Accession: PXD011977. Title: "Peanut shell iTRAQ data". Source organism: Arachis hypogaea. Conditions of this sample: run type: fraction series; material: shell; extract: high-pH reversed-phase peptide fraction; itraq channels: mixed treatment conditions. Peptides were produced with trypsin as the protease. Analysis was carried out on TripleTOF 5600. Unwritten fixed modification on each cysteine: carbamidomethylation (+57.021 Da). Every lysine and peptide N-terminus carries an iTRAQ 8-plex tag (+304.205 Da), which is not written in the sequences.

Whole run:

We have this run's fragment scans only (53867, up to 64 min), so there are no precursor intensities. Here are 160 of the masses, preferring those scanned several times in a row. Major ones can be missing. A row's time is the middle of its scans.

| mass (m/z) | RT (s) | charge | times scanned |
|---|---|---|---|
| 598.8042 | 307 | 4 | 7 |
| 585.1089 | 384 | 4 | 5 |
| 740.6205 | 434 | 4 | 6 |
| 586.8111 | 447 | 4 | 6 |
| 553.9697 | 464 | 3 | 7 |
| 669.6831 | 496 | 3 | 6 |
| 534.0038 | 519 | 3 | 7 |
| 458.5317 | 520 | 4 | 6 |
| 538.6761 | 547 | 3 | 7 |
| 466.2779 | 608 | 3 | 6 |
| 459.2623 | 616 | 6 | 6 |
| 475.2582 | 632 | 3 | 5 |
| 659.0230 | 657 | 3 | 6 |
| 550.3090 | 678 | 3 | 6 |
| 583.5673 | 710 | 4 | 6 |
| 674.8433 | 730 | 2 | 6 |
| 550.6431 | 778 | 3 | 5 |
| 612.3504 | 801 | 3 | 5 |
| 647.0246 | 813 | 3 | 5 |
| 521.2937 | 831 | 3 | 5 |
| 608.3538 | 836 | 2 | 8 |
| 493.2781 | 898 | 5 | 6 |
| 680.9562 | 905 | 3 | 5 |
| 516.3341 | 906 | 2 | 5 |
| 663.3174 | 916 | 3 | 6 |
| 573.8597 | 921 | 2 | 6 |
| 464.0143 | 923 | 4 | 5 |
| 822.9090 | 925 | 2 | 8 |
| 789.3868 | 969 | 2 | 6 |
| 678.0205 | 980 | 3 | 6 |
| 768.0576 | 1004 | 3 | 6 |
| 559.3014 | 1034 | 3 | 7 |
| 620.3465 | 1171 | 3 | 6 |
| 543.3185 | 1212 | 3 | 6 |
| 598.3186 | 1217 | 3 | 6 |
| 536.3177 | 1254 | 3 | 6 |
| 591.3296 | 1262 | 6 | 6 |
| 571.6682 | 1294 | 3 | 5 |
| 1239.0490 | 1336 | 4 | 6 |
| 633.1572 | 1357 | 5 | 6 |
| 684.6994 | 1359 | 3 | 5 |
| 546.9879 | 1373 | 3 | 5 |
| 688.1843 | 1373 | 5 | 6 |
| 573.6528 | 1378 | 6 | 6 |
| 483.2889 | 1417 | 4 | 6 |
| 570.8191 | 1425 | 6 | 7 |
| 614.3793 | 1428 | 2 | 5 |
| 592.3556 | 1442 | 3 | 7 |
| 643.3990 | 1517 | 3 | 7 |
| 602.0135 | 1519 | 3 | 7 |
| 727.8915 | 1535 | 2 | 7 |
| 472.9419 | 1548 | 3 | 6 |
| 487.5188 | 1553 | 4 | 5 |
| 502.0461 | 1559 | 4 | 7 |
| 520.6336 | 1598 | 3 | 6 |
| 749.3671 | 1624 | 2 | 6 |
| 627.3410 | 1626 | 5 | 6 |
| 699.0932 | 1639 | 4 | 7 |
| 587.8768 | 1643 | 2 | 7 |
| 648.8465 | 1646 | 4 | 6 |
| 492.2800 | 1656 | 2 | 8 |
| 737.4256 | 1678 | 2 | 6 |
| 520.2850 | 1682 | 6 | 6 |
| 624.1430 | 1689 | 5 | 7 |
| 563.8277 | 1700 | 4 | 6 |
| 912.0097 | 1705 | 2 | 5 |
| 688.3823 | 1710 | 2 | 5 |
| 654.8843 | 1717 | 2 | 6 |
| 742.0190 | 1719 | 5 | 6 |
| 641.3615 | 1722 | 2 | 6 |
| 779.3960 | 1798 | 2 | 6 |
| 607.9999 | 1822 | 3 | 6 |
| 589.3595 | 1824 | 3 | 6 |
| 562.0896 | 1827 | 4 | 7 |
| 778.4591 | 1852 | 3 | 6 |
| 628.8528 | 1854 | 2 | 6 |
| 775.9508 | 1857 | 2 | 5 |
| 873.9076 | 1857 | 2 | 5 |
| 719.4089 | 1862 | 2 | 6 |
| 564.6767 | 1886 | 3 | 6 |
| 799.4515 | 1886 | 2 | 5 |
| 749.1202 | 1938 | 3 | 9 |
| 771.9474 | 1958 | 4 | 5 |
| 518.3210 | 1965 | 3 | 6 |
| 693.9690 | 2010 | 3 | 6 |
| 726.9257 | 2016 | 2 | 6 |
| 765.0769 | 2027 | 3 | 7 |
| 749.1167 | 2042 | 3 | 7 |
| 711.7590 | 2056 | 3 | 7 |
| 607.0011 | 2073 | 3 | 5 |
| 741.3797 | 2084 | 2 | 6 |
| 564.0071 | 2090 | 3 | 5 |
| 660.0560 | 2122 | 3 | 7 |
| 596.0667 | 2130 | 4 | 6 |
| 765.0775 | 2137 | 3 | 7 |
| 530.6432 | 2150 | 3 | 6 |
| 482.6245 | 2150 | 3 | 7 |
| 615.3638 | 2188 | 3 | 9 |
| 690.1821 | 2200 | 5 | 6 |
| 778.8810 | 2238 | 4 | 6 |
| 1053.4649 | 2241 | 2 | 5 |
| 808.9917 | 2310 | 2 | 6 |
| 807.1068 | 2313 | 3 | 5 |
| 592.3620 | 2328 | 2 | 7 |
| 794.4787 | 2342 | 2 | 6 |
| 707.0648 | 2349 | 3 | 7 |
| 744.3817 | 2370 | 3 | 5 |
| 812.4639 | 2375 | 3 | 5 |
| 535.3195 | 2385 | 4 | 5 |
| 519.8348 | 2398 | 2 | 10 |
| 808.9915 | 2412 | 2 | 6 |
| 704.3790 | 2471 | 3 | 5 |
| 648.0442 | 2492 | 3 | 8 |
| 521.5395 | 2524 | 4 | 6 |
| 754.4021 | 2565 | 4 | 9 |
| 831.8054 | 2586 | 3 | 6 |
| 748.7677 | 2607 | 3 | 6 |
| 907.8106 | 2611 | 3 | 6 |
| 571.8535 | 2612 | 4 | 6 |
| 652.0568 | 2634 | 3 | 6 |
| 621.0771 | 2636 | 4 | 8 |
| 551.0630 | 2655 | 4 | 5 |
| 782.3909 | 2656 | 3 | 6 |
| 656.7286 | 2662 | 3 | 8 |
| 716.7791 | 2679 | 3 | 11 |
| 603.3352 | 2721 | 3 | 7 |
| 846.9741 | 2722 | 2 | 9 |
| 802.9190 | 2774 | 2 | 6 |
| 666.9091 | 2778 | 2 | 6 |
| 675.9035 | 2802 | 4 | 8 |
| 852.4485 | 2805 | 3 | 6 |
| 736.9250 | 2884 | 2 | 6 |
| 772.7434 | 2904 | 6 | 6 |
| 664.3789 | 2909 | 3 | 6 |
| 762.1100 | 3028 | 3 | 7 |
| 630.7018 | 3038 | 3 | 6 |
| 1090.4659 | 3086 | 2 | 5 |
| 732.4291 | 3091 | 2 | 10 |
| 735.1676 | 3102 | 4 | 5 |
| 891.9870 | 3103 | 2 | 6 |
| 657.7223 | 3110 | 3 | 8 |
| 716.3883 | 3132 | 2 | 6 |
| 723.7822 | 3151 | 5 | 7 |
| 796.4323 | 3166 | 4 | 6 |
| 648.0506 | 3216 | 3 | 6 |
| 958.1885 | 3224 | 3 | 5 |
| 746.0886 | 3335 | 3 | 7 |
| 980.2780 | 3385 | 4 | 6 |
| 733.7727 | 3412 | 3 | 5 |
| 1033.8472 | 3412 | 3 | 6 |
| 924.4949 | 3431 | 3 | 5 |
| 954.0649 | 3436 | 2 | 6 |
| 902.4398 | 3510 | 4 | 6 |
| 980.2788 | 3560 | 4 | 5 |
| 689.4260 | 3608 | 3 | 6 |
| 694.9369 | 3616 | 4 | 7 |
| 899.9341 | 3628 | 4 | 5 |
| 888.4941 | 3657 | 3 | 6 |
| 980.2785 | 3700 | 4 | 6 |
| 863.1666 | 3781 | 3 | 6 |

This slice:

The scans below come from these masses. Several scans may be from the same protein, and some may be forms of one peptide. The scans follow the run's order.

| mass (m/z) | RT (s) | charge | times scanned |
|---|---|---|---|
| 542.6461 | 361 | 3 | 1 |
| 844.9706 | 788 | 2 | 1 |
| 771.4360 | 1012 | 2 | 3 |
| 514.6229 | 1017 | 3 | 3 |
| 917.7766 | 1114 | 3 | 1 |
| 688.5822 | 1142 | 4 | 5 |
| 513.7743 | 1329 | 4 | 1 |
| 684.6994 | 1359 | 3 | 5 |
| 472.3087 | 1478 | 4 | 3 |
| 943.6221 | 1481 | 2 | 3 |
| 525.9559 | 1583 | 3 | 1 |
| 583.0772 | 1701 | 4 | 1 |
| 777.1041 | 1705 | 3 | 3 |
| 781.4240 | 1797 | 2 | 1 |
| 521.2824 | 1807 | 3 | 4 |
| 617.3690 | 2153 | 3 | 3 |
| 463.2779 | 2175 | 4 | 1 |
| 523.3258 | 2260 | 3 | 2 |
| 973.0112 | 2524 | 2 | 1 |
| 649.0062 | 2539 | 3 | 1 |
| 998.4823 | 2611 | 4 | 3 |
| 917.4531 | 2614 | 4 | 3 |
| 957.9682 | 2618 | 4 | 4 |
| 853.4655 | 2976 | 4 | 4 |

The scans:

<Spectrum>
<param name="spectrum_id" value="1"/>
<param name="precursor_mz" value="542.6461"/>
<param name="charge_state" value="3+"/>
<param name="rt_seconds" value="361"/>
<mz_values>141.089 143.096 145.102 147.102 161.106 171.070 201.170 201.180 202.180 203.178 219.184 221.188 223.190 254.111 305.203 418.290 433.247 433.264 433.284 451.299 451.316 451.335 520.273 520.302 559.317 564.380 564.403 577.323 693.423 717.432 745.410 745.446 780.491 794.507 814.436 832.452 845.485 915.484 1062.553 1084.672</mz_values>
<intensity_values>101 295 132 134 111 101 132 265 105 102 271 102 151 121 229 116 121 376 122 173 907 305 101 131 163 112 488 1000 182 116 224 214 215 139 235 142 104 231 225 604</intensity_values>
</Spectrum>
Peptide matches:
1. QSGPASTEIK	very high
From: Protein disulfide-isomerase (Ahy_A07g033739, A0A445C9Y8)
Explained peaks: [(433.26, "b1"), (451.32, "y1"), (520.30, "b2"), (559.32, "b3-H2O"), (564.40, "y2"), (577.32, "b3"), (745.41, "b5"), (794.51, "y4"), (814.44, "b6-H2O"), (832.45, "b6"), (915.48, "b7-H2O"), (1062.55, "b8")]

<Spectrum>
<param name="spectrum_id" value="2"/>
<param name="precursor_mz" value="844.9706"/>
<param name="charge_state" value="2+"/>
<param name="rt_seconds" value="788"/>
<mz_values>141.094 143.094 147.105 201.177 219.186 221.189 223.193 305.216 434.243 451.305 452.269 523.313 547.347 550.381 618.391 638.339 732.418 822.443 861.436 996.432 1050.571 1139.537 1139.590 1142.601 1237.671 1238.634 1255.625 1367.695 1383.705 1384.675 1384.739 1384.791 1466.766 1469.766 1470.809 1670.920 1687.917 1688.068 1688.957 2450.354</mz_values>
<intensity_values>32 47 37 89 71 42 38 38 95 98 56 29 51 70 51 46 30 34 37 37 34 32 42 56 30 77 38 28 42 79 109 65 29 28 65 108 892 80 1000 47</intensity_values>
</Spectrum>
Peptide matches:
1. EIANEYDVK	high
From: Protein disulfide-isomerase (Ahy_A07g033739, A0A445C9Y8)
Explained peaks: [(547.35, "b2"), (550.38, "y2"), (732.42, "b4"), (1139.54, "b7"), (1142.60, "y7"), (1237.67, "y8-H2O"), (1238.63, "b8")]

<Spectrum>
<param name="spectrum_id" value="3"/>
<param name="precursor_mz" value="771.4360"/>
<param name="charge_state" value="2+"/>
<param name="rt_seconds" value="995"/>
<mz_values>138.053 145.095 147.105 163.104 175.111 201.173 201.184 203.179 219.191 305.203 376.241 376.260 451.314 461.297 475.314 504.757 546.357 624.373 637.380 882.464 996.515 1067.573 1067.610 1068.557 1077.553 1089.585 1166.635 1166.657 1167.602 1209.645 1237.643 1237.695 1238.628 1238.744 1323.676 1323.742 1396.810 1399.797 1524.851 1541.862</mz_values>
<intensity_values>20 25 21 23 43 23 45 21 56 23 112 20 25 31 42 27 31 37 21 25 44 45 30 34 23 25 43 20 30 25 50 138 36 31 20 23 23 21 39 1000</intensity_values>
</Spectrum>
Peptide matches:
1. AVANSTSATFLR	high
From: AAA+ ATPase domain-containing protein (Ahy_A06g027839, A0A445CPZ1)
Explained peaks: [(475.31, "b2"), (546.36, "b3"), (882.46, "y8"), (996.52, "y9"), (1089.59, "b9-H2O"), (1166.64, "y11"), (1237.64, "b10-NH3"), (1541.86, "parent")]

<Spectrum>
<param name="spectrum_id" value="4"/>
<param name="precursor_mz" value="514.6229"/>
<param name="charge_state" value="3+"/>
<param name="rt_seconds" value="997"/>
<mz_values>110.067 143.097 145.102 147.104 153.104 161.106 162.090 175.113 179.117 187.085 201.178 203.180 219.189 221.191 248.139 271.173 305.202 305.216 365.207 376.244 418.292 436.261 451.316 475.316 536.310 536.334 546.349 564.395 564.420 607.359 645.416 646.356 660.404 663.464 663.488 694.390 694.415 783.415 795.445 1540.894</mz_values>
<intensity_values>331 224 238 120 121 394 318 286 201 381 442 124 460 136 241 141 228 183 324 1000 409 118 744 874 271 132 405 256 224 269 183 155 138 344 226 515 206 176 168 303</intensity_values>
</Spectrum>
Peptide matches:
1. AVANSTSATFLR	very high
From: AAA+ ATPase domain-containing protein (Ahy_A06g027839, A0A445CPZ1)
Explained peaks: [(271.17, "y2-NH3"), (376.24, "b1"), (475.32, "b2"), (536.31, "y4"), (546.35, "b3"), (607.36, "y5"), (660.40, "b4"), (694.39, "y6"), (795.45, "y7")]

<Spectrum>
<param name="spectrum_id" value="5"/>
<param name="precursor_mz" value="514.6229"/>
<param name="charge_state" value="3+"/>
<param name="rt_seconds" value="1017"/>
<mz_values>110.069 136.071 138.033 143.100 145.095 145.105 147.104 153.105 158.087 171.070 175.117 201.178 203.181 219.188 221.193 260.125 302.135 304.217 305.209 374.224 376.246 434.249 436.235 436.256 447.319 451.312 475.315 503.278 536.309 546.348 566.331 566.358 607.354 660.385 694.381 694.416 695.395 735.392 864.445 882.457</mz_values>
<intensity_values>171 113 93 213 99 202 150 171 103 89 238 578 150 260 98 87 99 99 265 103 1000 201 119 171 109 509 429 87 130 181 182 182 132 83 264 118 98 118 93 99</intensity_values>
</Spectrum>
Same precursor as scan 4 and at about the same time. The peaks in common include that scan's b1, b2, b3, y4, y5 and y6.
Peptide matches:
1. AVANSTSATFLR	very high
From: AAA+ ATPase domain-containing protein (Ahy_A06g027839, A0A445CPZ1)
Explained peaks: [(175.12, "y1"), (305.21, "cleaved tag"), (376.25, "b1"), (447.32, "a2"), (475.32, "b2"), (536.31, "y4"), (546.35, "b3"), (607.35, "y5"), (660.39, "b4"), (694.38, "y6"), (864.45, "y8-H2O"), (882.46, "y8")]

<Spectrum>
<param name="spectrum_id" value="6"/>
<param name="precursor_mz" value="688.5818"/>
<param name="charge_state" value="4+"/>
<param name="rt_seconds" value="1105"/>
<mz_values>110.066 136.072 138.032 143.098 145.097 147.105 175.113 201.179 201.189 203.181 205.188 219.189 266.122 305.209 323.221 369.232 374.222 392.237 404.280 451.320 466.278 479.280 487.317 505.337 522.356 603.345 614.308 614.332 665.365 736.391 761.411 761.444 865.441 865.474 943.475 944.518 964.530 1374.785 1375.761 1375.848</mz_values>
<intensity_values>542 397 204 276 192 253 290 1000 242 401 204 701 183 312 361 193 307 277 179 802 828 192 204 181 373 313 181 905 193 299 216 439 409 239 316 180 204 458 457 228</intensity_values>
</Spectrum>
Peptide matches:
1. SSWAEVVSGDQDQDPQDHPPPR	high
From: EndoU domain-containing protein (Ahy_A01g003060, A0A445ESH5)
Explained peaks: [(369.23, "y3"), (392.24, "b1"), (466.28, "y4"), (479.28, "b2"), (603.35, "y5"), (665.37, "b3"), (736.39, "b4"), (865.44, "b5"), (943.48, "y8")]

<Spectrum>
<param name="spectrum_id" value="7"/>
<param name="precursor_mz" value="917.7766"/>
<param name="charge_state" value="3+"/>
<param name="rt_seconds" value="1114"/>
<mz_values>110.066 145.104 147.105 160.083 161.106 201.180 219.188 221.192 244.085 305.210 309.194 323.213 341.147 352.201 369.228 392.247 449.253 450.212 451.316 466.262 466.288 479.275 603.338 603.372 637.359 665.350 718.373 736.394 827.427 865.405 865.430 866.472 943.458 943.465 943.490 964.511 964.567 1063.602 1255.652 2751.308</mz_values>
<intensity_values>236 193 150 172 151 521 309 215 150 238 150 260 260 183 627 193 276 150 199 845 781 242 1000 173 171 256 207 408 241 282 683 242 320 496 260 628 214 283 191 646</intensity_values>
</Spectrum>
The same neutral mass as scan 6, in a different charge state and at about the same time. Recurring here: scan 6's b1, b2, b3, b4, b5, y3, y5 and y8.
Peptide matches:
1. SSWAEVVSGDQDQDPQDHPPPR	high
From: EndoU domain-containing protein (Ahy_A01g003060, A0A445ESH5)
Explained peaks: [(341.15, "QDP internal"), (352.20, "y3-NH3"), (369.23, "y3"), (392.25, "b1"), (449.25, "y4-NH3"), (479.28, "b2"), (603.34, "y5"), (637.36, "a3"), (665.35, "b3"), (718.37, "y6"), (736.39, "b4"), (865.43, "b5"), (943.47, "y8"), (964.51, "b6"), (2751.31, "parent")]

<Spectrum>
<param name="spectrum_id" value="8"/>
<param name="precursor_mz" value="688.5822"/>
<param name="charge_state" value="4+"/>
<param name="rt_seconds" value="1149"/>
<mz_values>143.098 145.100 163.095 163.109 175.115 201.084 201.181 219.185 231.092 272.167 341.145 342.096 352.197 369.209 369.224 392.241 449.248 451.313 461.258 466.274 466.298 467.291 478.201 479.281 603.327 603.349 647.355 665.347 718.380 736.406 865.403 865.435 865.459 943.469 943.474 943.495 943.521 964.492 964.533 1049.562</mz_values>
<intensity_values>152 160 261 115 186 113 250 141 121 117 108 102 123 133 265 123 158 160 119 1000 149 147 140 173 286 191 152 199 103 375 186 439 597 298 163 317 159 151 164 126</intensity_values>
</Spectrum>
The same precursor as scan 6. Shared peaks include scan 6's b1, b2, b4, b5, y3, y4 and y8.
Peptide matches:
1. SSWAEVVSGDQDQDPQDHPPPR	very high
From: EndoU domain-containing protein (Ahy_A01g003060, A0A445ESH5)
Explained peaks: [(175.12, "y1"), (201.08, "AE internal"), (272.17, "y2"), (341.15, "QDP internal"), (352.20, "y3-NH3"), (369.22, "y3"), (392.24, "b1"), (449.25, "y4-NH3"), (461.26, "b2-H2O"), (466.27, "y4"), (478.20, "PQDH internal"), (479.28, "b2"), (603.33, "y5"), (647.36, "b3-H2O"), (665.35, "b3"), (718.38, "b4-H2O"), (736.41, "b4"), (865.44, "b5"), (943.47, "y8"), (964.49, "b6")]

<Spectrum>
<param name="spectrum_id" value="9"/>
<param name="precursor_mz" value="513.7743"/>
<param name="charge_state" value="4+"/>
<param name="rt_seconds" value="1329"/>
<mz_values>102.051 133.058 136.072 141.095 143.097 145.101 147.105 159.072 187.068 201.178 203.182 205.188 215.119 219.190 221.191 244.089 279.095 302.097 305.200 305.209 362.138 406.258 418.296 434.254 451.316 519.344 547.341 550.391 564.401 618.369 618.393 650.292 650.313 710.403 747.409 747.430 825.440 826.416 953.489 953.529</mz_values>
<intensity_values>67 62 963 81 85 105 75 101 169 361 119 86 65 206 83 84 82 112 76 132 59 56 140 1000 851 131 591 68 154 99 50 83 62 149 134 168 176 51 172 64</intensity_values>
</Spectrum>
Peptide matches:
1. ELYDQYGEDALK	low
2. EIYDQYGEDALK	low
These differ only by I and L, which have the same mass.
From: Uncharacterized protein (Ahy_A02g009494, A0A445EH67)
Explained peaks (first sequence): [(279.10, "YD internal"), (302.10, "GED internal"), (406.26, "a1"), (434.25, "b1"), (451.32, "y1"), (519.34, "a2"), (547.34, "b2"), (564.40, "y2"), (710.40, "b3"), (825.44, "b4"), (953.49, "b5")]

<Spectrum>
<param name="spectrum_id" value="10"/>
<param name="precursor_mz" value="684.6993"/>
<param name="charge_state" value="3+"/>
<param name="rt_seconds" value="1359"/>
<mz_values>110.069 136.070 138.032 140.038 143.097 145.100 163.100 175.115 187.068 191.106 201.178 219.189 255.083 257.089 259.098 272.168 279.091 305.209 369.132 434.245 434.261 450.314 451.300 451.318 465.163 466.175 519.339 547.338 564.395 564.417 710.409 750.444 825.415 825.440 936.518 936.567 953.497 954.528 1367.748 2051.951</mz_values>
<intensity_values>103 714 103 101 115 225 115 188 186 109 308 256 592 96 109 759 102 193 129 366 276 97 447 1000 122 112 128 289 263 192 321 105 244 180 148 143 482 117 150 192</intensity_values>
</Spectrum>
Peptide matches:
1. ELYDQYGEDALK	low
2. EIYDQYGEDALK	low
These differ only by I and L, which have the same mass.
From: Uncharacterized protein (Ahy_A02g009494, A0A445EH67)
Explained peaks (first sequence): [(434.26, "b1"), (451.32, "y1"), (465.16, "YGED internal"), (519.34, "a2"), (547.34, "b2"), (564.40, "y2"), (710.41, "b3"), (825.44, "b4"), (936.52, "y6"), (953.50, "b5")]

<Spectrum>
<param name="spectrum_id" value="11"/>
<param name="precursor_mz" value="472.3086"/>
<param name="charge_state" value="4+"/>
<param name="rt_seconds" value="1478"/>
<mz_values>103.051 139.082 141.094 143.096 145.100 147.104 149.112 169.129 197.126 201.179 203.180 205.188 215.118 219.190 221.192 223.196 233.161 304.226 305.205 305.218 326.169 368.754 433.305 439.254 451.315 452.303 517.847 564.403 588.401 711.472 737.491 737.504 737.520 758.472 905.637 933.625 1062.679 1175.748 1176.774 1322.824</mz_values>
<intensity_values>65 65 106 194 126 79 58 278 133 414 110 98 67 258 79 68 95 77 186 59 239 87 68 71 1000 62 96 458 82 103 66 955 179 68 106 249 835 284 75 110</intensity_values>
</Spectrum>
Peptide matches:
1. KPVELFLK	very high
From: Complex III subunit II (Ahy_B09g095018, A0A444XCR7)
Explained peaks: [(326.17, "PVE internal"), (433.31, "y1-H2O"), (439.25, "PVEL internal"), (451.32, "y1"), (564.40, "y2"), (711.47, "y3"), (737.52, "b1"), (905.64, "a3"), (933.63, "b3"), (1062.68, "b4"), (1175.75, "b5"), (1322.82, "b6")]

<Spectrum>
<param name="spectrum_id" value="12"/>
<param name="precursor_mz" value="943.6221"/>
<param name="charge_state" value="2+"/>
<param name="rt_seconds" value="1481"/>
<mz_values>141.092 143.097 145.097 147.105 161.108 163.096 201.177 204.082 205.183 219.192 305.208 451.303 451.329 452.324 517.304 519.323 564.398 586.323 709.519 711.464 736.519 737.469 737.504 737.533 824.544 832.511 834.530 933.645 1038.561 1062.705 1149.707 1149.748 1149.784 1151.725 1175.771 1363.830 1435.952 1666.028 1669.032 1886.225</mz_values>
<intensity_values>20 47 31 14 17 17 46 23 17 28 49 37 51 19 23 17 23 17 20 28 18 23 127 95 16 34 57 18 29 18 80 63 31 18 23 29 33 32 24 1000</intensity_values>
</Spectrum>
The same neutral mass as scan 11, in a different charge state and at about the same time. Recurring here: scan 11's b1, b5, y2 and y3.
Peptide matches:
1. KPVELFLK	high
From: Complex III subunit II (Ahy_B09g095018, A0A444XCR7)
Explained peaks: [(305.21, "cleaved tag"), (564.40, "y2"), (709.52, "a1"), (711.46, "y3"), (737.50, "b1"), (824.54, "y4"), (1149.71, "y7"), (1175.77, "b5")]

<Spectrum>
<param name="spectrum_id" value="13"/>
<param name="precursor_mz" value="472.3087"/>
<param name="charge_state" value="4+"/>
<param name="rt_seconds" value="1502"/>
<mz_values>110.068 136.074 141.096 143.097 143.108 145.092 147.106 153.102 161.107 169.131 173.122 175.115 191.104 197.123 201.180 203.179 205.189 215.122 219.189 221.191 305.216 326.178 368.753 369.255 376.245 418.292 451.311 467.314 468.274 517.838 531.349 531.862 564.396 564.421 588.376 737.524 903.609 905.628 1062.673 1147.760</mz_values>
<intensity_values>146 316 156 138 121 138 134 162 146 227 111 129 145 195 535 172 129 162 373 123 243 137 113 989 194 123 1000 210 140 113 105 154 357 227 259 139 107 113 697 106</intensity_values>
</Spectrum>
The same precursor as scan 11 and at about the same time. The peaks in common include scan 11's b4, y1 and y2.
Peptide matches:
1. KPVELFLK	very high
From: Complex III subunit II (Ahy_B09g095018, A0A444XCR7)
Explained peaks: [(369.26, "b1 2+"), (451.31, "y1"), (467.31, "b3 2+"), (564.40, "y2"), (588.38, "b5 2+"), (905.63, "a3"), (1062.67, "b4")]

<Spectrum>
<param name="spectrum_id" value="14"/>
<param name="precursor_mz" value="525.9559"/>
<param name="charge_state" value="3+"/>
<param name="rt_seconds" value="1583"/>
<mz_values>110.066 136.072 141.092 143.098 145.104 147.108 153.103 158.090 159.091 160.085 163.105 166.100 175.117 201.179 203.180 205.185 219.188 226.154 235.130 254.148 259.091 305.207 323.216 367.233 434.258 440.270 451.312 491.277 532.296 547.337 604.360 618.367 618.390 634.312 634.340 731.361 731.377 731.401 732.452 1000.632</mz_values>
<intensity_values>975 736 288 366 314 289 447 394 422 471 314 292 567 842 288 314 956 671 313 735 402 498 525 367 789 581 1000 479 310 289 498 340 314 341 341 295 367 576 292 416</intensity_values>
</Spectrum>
Peptide matches:
1. EGLQLPPGFASR	moderate
From: AAA+ ATPase domain-containing protein (Ahy_A10g047154, A0A445B1P3), if the peptide is right
Explained peaks: [(158.09, "y1-NH3"), (175.12, "y1"), (434.26, "b1"), (491.28, "b2"), (604.36, "b3"), (634.34, "y6"), (731.38, "y7")]

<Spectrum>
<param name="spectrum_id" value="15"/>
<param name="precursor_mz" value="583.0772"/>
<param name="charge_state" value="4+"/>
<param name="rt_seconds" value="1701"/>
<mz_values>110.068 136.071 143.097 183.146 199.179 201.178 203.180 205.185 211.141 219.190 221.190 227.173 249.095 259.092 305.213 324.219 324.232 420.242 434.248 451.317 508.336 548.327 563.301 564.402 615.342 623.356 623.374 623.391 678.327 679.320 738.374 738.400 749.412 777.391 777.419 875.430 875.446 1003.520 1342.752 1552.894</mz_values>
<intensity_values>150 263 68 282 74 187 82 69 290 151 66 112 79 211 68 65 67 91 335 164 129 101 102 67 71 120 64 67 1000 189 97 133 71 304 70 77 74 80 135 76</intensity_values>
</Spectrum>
Peptide matches:
1. EEDVPLIIIQHN(+0.98)DGK	very high
From: Protein disulfide-isomerase (Ahy_A07g033739, A0A445C9Y8)
Explained peaks: [(199.18, "LI-CO internal"), (211.14, "PL internal"), (227.17, "LI internal"), (305.21, "cleaved tag"), (434.25, "b1"), (451.32, "y1"), (508.34, "y2"), (563.30, "b2"), (615.34, "y8 2+"), (623.37, "y3"), (678.33, "b3"), (738.40, "y4"), (777.39, "b4"), (875.45, "y5"), (1003.52, "y6"), (1342.75, "y9"), (1552.89, "y11")]

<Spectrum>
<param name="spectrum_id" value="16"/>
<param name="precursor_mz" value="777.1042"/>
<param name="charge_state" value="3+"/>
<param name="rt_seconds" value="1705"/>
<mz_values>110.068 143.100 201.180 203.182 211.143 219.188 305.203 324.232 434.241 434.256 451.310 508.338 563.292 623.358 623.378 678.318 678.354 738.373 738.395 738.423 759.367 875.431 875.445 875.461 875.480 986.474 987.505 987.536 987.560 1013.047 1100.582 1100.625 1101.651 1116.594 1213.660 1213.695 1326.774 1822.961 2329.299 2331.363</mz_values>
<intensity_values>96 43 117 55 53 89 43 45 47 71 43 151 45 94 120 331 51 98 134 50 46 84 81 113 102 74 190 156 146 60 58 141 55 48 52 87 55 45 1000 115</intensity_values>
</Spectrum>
Same neutral mass as scan 15, at another charge and at about the same time. Recurring here: scan 15's b1, b2, b3, y1, y2, y3, y4 and y5.
Peptide matches:
1. EEDVPLIIIQHN(+0.98)DGK	very high
From: Protein disulfide-isomerase (Ahy_A07g033739, A0A445C9Y8)
Explained peaks: [(434.26, "b1"), (451.31, "y1"), (508.34, "y2"), (563.29, "b2"), (623.36, "y3"), (678.32, "b3"), (738.40, "y4"), (875.45, "y5"), (875.48, "y13-NH3 2+"), (986.47, "y6-NH3"), (987.54, "b6"), (1100.63, "b7"), (1116.59, "y7"), (1213.70, "b8"), (1326.77, "b9")]

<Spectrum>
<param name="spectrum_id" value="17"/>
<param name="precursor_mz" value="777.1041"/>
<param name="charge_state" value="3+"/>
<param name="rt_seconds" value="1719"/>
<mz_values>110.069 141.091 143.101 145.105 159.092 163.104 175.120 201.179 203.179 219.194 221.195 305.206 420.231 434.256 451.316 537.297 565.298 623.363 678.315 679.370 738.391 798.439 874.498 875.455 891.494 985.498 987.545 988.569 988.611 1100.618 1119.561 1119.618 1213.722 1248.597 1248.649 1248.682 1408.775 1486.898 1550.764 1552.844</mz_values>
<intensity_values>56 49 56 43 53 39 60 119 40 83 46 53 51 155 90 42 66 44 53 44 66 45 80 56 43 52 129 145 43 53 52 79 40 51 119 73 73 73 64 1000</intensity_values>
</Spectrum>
Same precursor as scan 16 and at about the same time. Recurring here: scan 16's b3, b6, b7, b8, y1, y3, y4 and y5.
Peptide matches:
1. EEDVPLIIIQHN(+0.98)DGK	very high
From: Protein disulfide-isomerase (Ahy_A07g033739, A0A445C9Y8)
Explained peaks: [(110.07, "immonium H"), (434.26, "b1"), (451.32, "y1"), (623.36, "y3"), (678.32, "b3"), (738.39, "y4"), (875.46, "y5"), (985.50, "y6-H2O"), (987.55, "b6"), (1100.62, "b7"), (1213.72, "b8")]

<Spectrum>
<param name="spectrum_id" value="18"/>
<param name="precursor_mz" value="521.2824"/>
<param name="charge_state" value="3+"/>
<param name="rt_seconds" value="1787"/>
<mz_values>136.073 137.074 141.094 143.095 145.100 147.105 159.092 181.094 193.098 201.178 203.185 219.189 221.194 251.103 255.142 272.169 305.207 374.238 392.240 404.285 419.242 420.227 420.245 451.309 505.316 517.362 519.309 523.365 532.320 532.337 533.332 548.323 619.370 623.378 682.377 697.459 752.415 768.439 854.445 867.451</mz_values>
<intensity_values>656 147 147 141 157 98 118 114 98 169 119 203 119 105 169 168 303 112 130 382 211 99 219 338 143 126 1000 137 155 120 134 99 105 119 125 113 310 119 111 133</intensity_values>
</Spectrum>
Peptide matches:
1. VDYQGYIFPR	very high
From: EndoU domain-containing protein (Ahy_A01g003060, A0A445ESH5)
Explained peaks: [(136.07, "immonium Y"), (255.14, "y2-NH3"), (272.17, "y2"), (404.29, "b1"), (419.24, "y3"), (519.31, "b2"), (532.32, "y4"), (682.38, "b3"), (752.42, "y6"), (867.45, "b5")]

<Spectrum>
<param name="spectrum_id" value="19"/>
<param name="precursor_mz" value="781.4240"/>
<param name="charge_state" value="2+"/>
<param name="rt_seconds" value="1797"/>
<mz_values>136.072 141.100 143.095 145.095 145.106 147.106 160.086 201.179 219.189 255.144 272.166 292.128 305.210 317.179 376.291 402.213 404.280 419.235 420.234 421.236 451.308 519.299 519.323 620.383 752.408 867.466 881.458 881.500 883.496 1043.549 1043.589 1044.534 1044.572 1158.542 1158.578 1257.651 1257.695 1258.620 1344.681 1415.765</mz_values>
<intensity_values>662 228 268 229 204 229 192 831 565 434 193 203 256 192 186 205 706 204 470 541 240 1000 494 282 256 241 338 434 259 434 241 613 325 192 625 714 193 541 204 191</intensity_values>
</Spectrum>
Same neutral mass as scan 18, in a different charge state and at about the same time. The peaks in common include that scan's b1, b2, b5, y3 and y6.
Peptide matches:
1. VDYQGYIFPR	very high
From: EndoU domain-containing protein (Ahy_A01g003060, A0A445ESH5)
Explained peaks: [(255.14, "y2-NH3"), (305.21, "cleaved tag"), (376.29, "a1"), (402.21, "y3-NH3"), (404.28, "b1"), (419.24, "y3"), (519.30, "b2"), (752.41, "y6"), (867.47, "b5"), (1043.55, "y8"), (1158.54, "y9")]

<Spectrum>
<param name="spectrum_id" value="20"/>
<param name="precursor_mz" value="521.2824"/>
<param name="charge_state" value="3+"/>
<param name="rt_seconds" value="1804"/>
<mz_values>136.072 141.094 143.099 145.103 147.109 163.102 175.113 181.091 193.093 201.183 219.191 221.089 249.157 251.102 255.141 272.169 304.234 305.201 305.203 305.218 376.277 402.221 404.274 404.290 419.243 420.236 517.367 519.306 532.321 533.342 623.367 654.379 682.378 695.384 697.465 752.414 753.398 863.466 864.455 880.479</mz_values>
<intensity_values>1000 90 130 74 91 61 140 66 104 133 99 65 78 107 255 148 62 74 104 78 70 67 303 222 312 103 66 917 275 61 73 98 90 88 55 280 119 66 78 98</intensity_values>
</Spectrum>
Same precursor as scan 18 and at about the same time. Shared peaks include that scan's b1, b2, b3, y2, y3, y4 and y6.
Peptide matches:
1. VDYQGYIFPR	very high
From: EndoU domain-containing protein (Ahy_A01g003060, A0A445ESH5)
Explained peaks: [(255.14, "y2-NH3"), (272.17, "y2"), (402.22, "y3-NH3"), (404.27, "b1"), (419.24, "y3"), (519.31, "b2"), (532.32, "y4"), (654.38, "a3"), (682.38, "b3"), (695.38, "y5"), (752.41, "y6"), (880.48, "y7")]

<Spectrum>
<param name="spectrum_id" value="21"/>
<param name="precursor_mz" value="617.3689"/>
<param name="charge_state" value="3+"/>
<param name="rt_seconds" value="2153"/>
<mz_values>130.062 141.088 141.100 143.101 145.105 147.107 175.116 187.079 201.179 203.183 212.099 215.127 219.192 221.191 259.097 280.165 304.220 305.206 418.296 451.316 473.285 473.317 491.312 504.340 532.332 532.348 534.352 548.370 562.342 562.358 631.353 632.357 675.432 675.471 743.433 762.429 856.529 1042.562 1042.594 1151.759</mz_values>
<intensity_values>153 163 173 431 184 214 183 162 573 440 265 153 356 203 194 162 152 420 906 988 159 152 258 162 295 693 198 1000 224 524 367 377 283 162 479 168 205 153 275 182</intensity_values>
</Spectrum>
Peptide matches:
1. INPNIGEFLPK	very high
From: U2A'/phosphoprotein 32 family A C-terminal domain-containing protein (Ahy_A04g019610, A0A445DG83)
Explained peaks: [(418.30, "b1"), (451.32, "y1"), (504.34, "a2"), (532.33, "b2"), (548.37, "y2"), (743.43, "b4"), (856.53, "b5"), (1042.59, "b7")]

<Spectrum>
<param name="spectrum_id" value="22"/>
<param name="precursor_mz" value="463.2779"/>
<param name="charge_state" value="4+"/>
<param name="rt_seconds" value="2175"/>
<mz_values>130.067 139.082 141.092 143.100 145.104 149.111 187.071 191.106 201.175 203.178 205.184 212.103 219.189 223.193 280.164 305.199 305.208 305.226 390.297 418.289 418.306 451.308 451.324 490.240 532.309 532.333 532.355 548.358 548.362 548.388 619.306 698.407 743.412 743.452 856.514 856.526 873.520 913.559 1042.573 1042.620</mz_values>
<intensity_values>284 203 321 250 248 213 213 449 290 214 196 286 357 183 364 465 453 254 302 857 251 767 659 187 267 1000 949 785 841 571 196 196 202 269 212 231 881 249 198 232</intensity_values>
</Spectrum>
Same neutral mass as scan 21, at another charge and at about the same time. Shared peaks include that scan's b1, b2, b5, b7, y1 and y2.
Peptide matches:
1. INPNIGEFLPK	very high
From: U2A'/phosphoprotein 32 family A C-terminal domain-containing protein (Ahy_A04g019610, A0A445DG83)
Explained peaks: [(305.21, "cleaved tag"), (390.30, "a1"), (418.29, "b1"), (451.32, "y1"), (532.33, "b2"), (548.36, "y2"), (856.51, "b5"), (913.56, "b6"), (1042.57, "b7")]

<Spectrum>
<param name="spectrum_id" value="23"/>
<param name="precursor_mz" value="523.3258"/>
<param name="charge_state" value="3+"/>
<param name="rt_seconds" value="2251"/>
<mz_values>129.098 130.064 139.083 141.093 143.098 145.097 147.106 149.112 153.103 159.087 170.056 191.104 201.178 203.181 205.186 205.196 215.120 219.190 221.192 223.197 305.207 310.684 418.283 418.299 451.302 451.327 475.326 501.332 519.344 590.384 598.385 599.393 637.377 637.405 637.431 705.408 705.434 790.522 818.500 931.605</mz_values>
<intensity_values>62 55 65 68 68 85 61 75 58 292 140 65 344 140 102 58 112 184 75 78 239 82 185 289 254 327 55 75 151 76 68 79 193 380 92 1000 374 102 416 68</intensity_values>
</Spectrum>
Peptide matches:
1. LTADLIWK	very high
From: U2A'/phosphoprotein 32 family A C-terminal domain-containing protein (Ahy_A04g019610, A0A445DG83)
Explained peaks: [(310.68, "y2-NH3 2+"), (418.30, "b1"), (451.33, "y1"), (501.33, "b2-H2O"), (519.34, "b2"), (590.38, "b3"), (637.41, "y2"), (705.41, "b4"), (818.50, "b5")]

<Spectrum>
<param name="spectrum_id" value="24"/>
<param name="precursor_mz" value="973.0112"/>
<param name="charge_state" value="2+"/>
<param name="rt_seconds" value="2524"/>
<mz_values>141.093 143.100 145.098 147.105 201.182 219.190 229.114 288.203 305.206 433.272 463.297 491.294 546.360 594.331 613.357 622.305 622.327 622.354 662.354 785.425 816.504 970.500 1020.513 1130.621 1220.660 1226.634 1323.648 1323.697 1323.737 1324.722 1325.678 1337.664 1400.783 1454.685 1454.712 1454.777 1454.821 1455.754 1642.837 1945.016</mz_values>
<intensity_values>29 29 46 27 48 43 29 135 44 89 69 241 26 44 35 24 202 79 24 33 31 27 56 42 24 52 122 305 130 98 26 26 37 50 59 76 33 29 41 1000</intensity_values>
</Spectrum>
Peptide matches:
1. WMPPASGELRPDVW	high
From: NADH dehydrogenase [ubiquinone] 1 alpha subcomplex subunit 13 (Ahy_B03g062092, A0A444ZT40)
Explained peaks: [(463.30, "a1"), (491.29, "b1"), (594.33, "a2"), (622.33, "b2"), (785.43, "y6"), (1226.63, "y11"), (1323.65, "y12"), (1454.71, "y13")]

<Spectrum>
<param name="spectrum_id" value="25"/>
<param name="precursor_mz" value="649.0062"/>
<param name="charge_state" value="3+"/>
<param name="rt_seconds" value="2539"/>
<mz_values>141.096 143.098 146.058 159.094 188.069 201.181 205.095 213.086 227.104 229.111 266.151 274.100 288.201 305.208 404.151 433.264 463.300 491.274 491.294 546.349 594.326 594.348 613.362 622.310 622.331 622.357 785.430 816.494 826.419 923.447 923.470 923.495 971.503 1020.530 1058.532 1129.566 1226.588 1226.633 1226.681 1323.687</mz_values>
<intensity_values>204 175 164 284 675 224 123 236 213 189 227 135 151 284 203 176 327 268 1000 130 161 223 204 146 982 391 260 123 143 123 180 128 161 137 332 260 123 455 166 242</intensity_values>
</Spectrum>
The same neutral mass as scan 24, in a different charge state and at about the same time. Recurring here: that scan's b1, b2, y6 and y11.
Peptide matches:
1. WMPPASGELRPDVW	very high
From: NADH dehydrogenase [ubiquinone] 1 alpha subcomplex subunit 13 (Ahy_B03g062092, A0A444ZT40)
Explained peaks: [(159.09, "immonium W"), (205.10, "y1"), (213.09, "PD internal"), (266.15, "PPA internal"), (463.30, "a1"), (491.29, "b1"), (594.35, "a2"), (622.33, "b2"), (785.43, "y6"), (971.50, "y8"), (1058.53, "y9"), (1129.57, "y10"), (1226.63, "y11"), (1323.69, "y12")]

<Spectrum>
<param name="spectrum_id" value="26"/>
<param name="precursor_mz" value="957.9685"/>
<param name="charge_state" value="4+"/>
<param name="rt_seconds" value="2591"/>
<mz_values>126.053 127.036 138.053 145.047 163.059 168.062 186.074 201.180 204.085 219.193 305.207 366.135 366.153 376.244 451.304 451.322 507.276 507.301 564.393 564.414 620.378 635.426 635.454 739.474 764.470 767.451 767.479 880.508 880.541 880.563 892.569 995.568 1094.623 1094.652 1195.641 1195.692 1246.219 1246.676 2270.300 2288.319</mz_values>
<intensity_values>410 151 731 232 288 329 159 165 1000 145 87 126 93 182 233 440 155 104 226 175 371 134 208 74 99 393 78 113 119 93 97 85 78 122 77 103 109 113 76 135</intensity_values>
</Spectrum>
Peptide matches: no reliable match

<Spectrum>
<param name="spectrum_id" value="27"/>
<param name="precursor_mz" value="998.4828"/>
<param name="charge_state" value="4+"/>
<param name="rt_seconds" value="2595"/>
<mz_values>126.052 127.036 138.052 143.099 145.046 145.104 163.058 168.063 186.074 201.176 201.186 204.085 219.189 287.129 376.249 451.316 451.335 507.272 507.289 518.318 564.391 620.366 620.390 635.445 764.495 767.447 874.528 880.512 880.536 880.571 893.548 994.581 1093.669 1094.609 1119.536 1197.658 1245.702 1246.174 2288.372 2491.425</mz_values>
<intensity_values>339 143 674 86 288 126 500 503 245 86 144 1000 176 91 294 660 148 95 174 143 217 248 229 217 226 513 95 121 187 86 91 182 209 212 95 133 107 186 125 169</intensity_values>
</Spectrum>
Peptide matches: not identified

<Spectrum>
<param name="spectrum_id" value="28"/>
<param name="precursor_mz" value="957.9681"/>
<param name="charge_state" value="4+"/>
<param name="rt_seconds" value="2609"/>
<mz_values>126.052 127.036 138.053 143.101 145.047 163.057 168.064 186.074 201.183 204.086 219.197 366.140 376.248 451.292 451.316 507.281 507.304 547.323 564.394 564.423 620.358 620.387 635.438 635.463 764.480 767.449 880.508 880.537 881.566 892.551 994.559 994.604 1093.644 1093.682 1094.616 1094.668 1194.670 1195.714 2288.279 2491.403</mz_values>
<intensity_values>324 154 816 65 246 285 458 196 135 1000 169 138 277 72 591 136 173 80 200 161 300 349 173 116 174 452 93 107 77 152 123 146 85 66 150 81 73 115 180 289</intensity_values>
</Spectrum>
Peptide matches:
1. AMLFINVTSDGAEALK, glycosylated (about 1541 Da of glycan, composition uncertain)	high
From: Protein disulfide-isomerase (Ahy_A07g033739, A0A445C9Y8)
Explained peaks: [(138.05, "HexNAc fragment oxonium"), (168.06, "HexNAc-2H2O oxonium"), (186.07, "HexNAc-H2O oxonium"), (204.09, "HexNAc oxonium"), (366.14, "HexHexNAc oxonium"), (376.25, "b1"), (451.32, "y1"), (507.28, "b2"), (564.39, "y2"), (635.44, "y3"), (764.48, "y4"), (767.45, "b4"), (880.54, "b5"), (892.55, "y6"), (994.56, "b6"), (1093.64, "b7"), (1094.62, "y8"), (1194.67, "b8"), (2288.28, "Y0"), (2491.40, "Y1")]

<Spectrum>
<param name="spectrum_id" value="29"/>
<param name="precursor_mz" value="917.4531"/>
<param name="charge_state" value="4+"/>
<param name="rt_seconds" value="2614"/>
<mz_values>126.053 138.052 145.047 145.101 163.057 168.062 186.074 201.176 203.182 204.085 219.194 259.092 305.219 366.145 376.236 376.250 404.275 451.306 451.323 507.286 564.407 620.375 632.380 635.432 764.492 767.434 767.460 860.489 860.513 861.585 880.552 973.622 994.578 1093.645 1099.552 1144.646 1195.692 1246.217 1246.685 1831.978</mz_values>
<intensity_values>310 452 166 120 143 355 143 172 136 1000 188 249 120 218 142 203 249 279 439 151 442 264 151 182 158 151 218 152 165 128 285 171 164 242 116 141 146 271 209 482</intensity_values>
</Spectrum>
Peptide matches: not identified

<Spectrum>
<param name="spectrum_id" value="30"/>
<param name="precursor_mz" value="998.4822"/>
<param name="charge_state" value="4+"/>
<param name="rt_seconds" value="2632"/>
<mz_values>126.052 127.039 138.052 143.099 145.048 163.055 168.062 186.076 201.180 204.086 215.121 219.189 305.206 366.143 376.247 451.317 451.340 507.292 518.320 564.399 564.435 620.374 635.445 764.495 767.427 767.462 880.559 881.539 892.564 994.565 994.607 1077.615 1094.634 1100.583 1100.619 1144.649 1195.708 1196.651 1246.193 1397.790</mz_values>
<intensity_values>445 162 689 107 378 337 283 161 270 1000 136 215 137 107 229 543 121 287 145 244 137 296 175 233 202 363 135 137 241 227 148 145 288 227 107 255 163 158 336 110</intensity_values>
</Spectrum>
Peptide matches:
1. AMLFINVTSDGAEALK carrying about 1703 Da of N-glycan of unsettled composition	high
From: Protein disulfide-isomerase (Ahy_A07g033739, A0A445C9Y8)
Explained peaks: [(186.08, "HexNAc-H2O oxonium"), (204.09, "HexNAc oxonium"), (366.14, "HexHexNAc oxonium"), (376.25, "b1"), (451.32, "y1"), (507.29, "b2"), (564.40, "y2"), (620.37, "b3"), (635.45, "y3"), (764.50, "y4"), (994.57, "b6"), (1144.65, "Y0 2+"), (1246.19, "Y1 2+")]

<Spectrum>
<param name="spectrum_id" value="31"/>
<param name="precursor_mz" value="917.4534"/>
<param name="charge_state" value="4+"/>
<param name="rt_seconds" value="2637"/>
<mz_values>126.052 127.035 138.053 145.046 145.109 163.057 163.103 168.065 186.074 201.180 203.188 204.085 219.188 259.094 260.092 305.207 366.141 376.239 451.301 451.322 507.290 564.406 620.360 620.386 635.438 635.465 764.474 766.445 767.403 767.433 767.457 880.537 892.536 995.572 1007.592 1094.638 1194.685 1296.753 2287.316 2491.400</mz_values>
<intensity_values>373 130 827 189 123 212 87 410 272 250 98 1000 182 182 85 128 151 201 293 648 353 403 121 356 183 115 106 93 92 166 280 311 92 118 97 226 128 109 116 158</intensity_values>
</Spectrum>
Peptide matches: no confident match

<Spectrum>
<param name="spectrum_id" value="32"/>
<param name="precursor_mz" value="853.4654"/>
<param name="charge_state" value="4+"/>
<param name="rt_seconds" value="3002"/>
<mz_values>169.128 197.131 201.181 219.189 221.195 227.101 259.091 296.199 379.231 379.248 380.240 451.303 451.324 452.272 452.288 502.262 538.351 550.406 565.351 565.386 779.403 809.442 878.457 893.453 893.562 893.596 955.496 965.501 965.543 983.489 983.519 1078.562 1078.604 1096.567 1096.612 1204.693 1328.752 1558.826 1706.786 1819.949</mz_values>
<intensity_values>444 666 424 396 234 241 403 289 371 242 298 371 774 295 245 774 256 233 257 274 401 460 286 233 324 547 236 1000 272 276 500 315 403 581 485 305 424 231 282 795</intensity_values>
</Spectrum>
Peptide matches:
1. FIEDSSIPVVTVFNNDPSNHPFVVK as its M+1 isotope	very low
2. FIEDSSIPVVTVFNN(+0.98)DPSNHPFVVK	very low
3. FIEDSSIPVVTVFN(+0.98)NDPSNHPFVVK	very low
From: Protein disulfide-isomerase (Ahy_A07g033739, A0A445C9Y8)
Explained peaks (first sequence): [(451.32, "y1"), (452.29, "b1"), (565.35, "b2"), (779.40, "y11 2+"), (809.44, "b4"), (878.46, "b5-H2O"), (893.56, "y5"), (955.50, "a6"), (965.50, "b6-H2O"), (983.49, "b6"), (1078.56, "b7-H2O"), (1096.57, "b7"), (1328.75, "y9")]

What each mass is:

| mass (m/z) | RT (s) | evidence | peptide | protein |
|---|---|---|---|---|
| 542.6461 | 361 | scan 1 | QSGPASTEIK | Protein disulfide-isomerase (A0A445C9Y8) |
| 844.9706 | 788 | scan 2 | EIANEYDVK | Protein disulfide-isomerase (A0A445C9Y8) |
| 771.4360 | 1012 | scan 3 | AVANSTSATFLR | AAA+ ATPase domain-containing protein (A0A445CPZ1) |
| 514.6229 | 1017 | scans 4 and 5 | AVANSTSATFLR | AAA+ ATPase domain-containing protein (A0A445CPZ1) |
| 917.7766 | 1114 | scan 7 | SSWAEVVSGDQDQDPQDHPPPR | EndoU domain-containing protein (A0A445ESH5) |
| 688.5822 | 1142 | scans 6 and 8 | SSWAEVVSGDQDQDPQDHPPPR | EndoU domain-containing protein (A0A445ESH5) |
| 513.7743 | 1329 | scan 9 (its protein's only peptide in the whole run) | ELYDQYGEDALK (I or L uncertain) | Uncharacterized protein (A0A445EH67) (rests on one peptide) |
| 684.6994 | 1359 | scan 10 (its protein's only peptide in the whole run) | ELYDQYGEDALK (I or L uncertain) | Uncharacterized protein (A0A445EH67) (rests on one peptide) |
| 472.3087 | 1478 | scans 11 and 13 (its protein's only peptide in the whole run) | KPVELFLK | Complex III subunit II (A0A444XCR7) (rests on one peptide) |
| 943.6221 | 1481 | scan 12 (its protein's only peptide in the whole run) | KPVELFLK | Complex III subunit II (A0A444XCR7) (rests on one peptide) |
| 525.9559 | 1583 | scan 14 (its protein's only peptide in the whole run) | EGLQLPPGFASR (uncertain) | AAA+ ATPase domain-containing protein (A0A445B1P3), if the peptide is right (rests on one peptide) |
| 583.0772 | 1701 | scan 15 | EEDVPLIIIQHN(+0.98)DGK | Protein disulfide-isomerase (A0A445C9Y8) |
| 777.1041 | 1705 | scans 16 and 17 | EEDVPLIIIQHN(+0.98)DGK | Protein disulfide-isomerase (A0A445C9Y8) |
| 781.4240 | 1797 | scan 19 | VDYQGYIFPR | EndoU domain-containing protein (A0A445ESH5) |
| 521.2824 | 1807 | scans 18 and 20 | VDYQGYIFPR | EndoU domain-containing protein (A0A445ESH5) |
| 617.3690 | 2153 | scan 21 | INPNIGEFLPK | U2A'/phosphoprotein 32 family A C-terminal domain-containing protein (A0A445DG83) |
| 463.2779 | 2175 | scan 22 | INPNIGEFLPK | U2A'/phosphoprotein 32 family A C-terminal domain-containing protein (A0A445DG83) |
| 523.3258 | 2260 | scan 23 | LTADLIWK | U2A'/phosphoprotein 32 family A C-terminal domain-containing protein (A0A445DG83) |
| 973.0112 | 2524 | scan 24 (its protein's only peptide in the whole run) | WMPPASGELRPDVW | NADH dehydrogenase [ubiquinone] 1 alpha subcomplex subunit 13 (A0A444ZT40) (rests on one peptide) |
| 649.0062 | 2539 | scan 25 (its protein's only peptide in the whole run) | WMPPASGELRPDVW | NADH dehydrogenase [ubiquinone] 1 alpha subcomplex subunit 13 (A0A444ZT40) (rests on one peptide) |
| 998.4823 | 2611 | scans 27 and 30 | AMLFINVTSDGAEALK with an N-glycan of about 1703 Da, composition not settled | Protein disulfide-isomerase (A0A445C9Y8) |
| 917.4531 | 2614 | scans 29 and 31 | unknown | - |
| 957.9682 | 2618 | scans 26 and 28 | AMLFINVTSDGAEALK plus an N-glycan near 1541 Da; its composition is open | Protein disulfide-isomerase (A0A445C9Y8) |
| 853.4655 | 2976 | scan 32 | FIEDSSIPVVTVFNNDPSNHPFVVK as its M+1 isotope (modification uncertain) | Protein disulfide-isomerase (A0A445C9Y8) |

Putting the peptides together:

- Scans 1, 2, 15, 16, 17, 28, 30 and 32: 5 peptides of Protein disulfide-isomerase (Ahy_A07g033739, A0A445C9Y8). These scans cover residues 101-109, 143-152, 241-265, 274-289 and 325-339 of its 509 residues.
- Scans 6, 7, 8, 18, 19 and 20: 2 peptides of EndoU domain-containing protein (Ahy_A01g003060, A0A445ESH5). These scans cover residues 34-55 and 355-364 of its 446 residues.
- Scans 21, 22 and 23: 2 peptides of U2A'/phosphoprotein 32 family A C-terminal domain-containing protein (Ahy_A04g019610, A0A445DG83). These scans cover residues 4-11 and 79-89 of its 287 residues.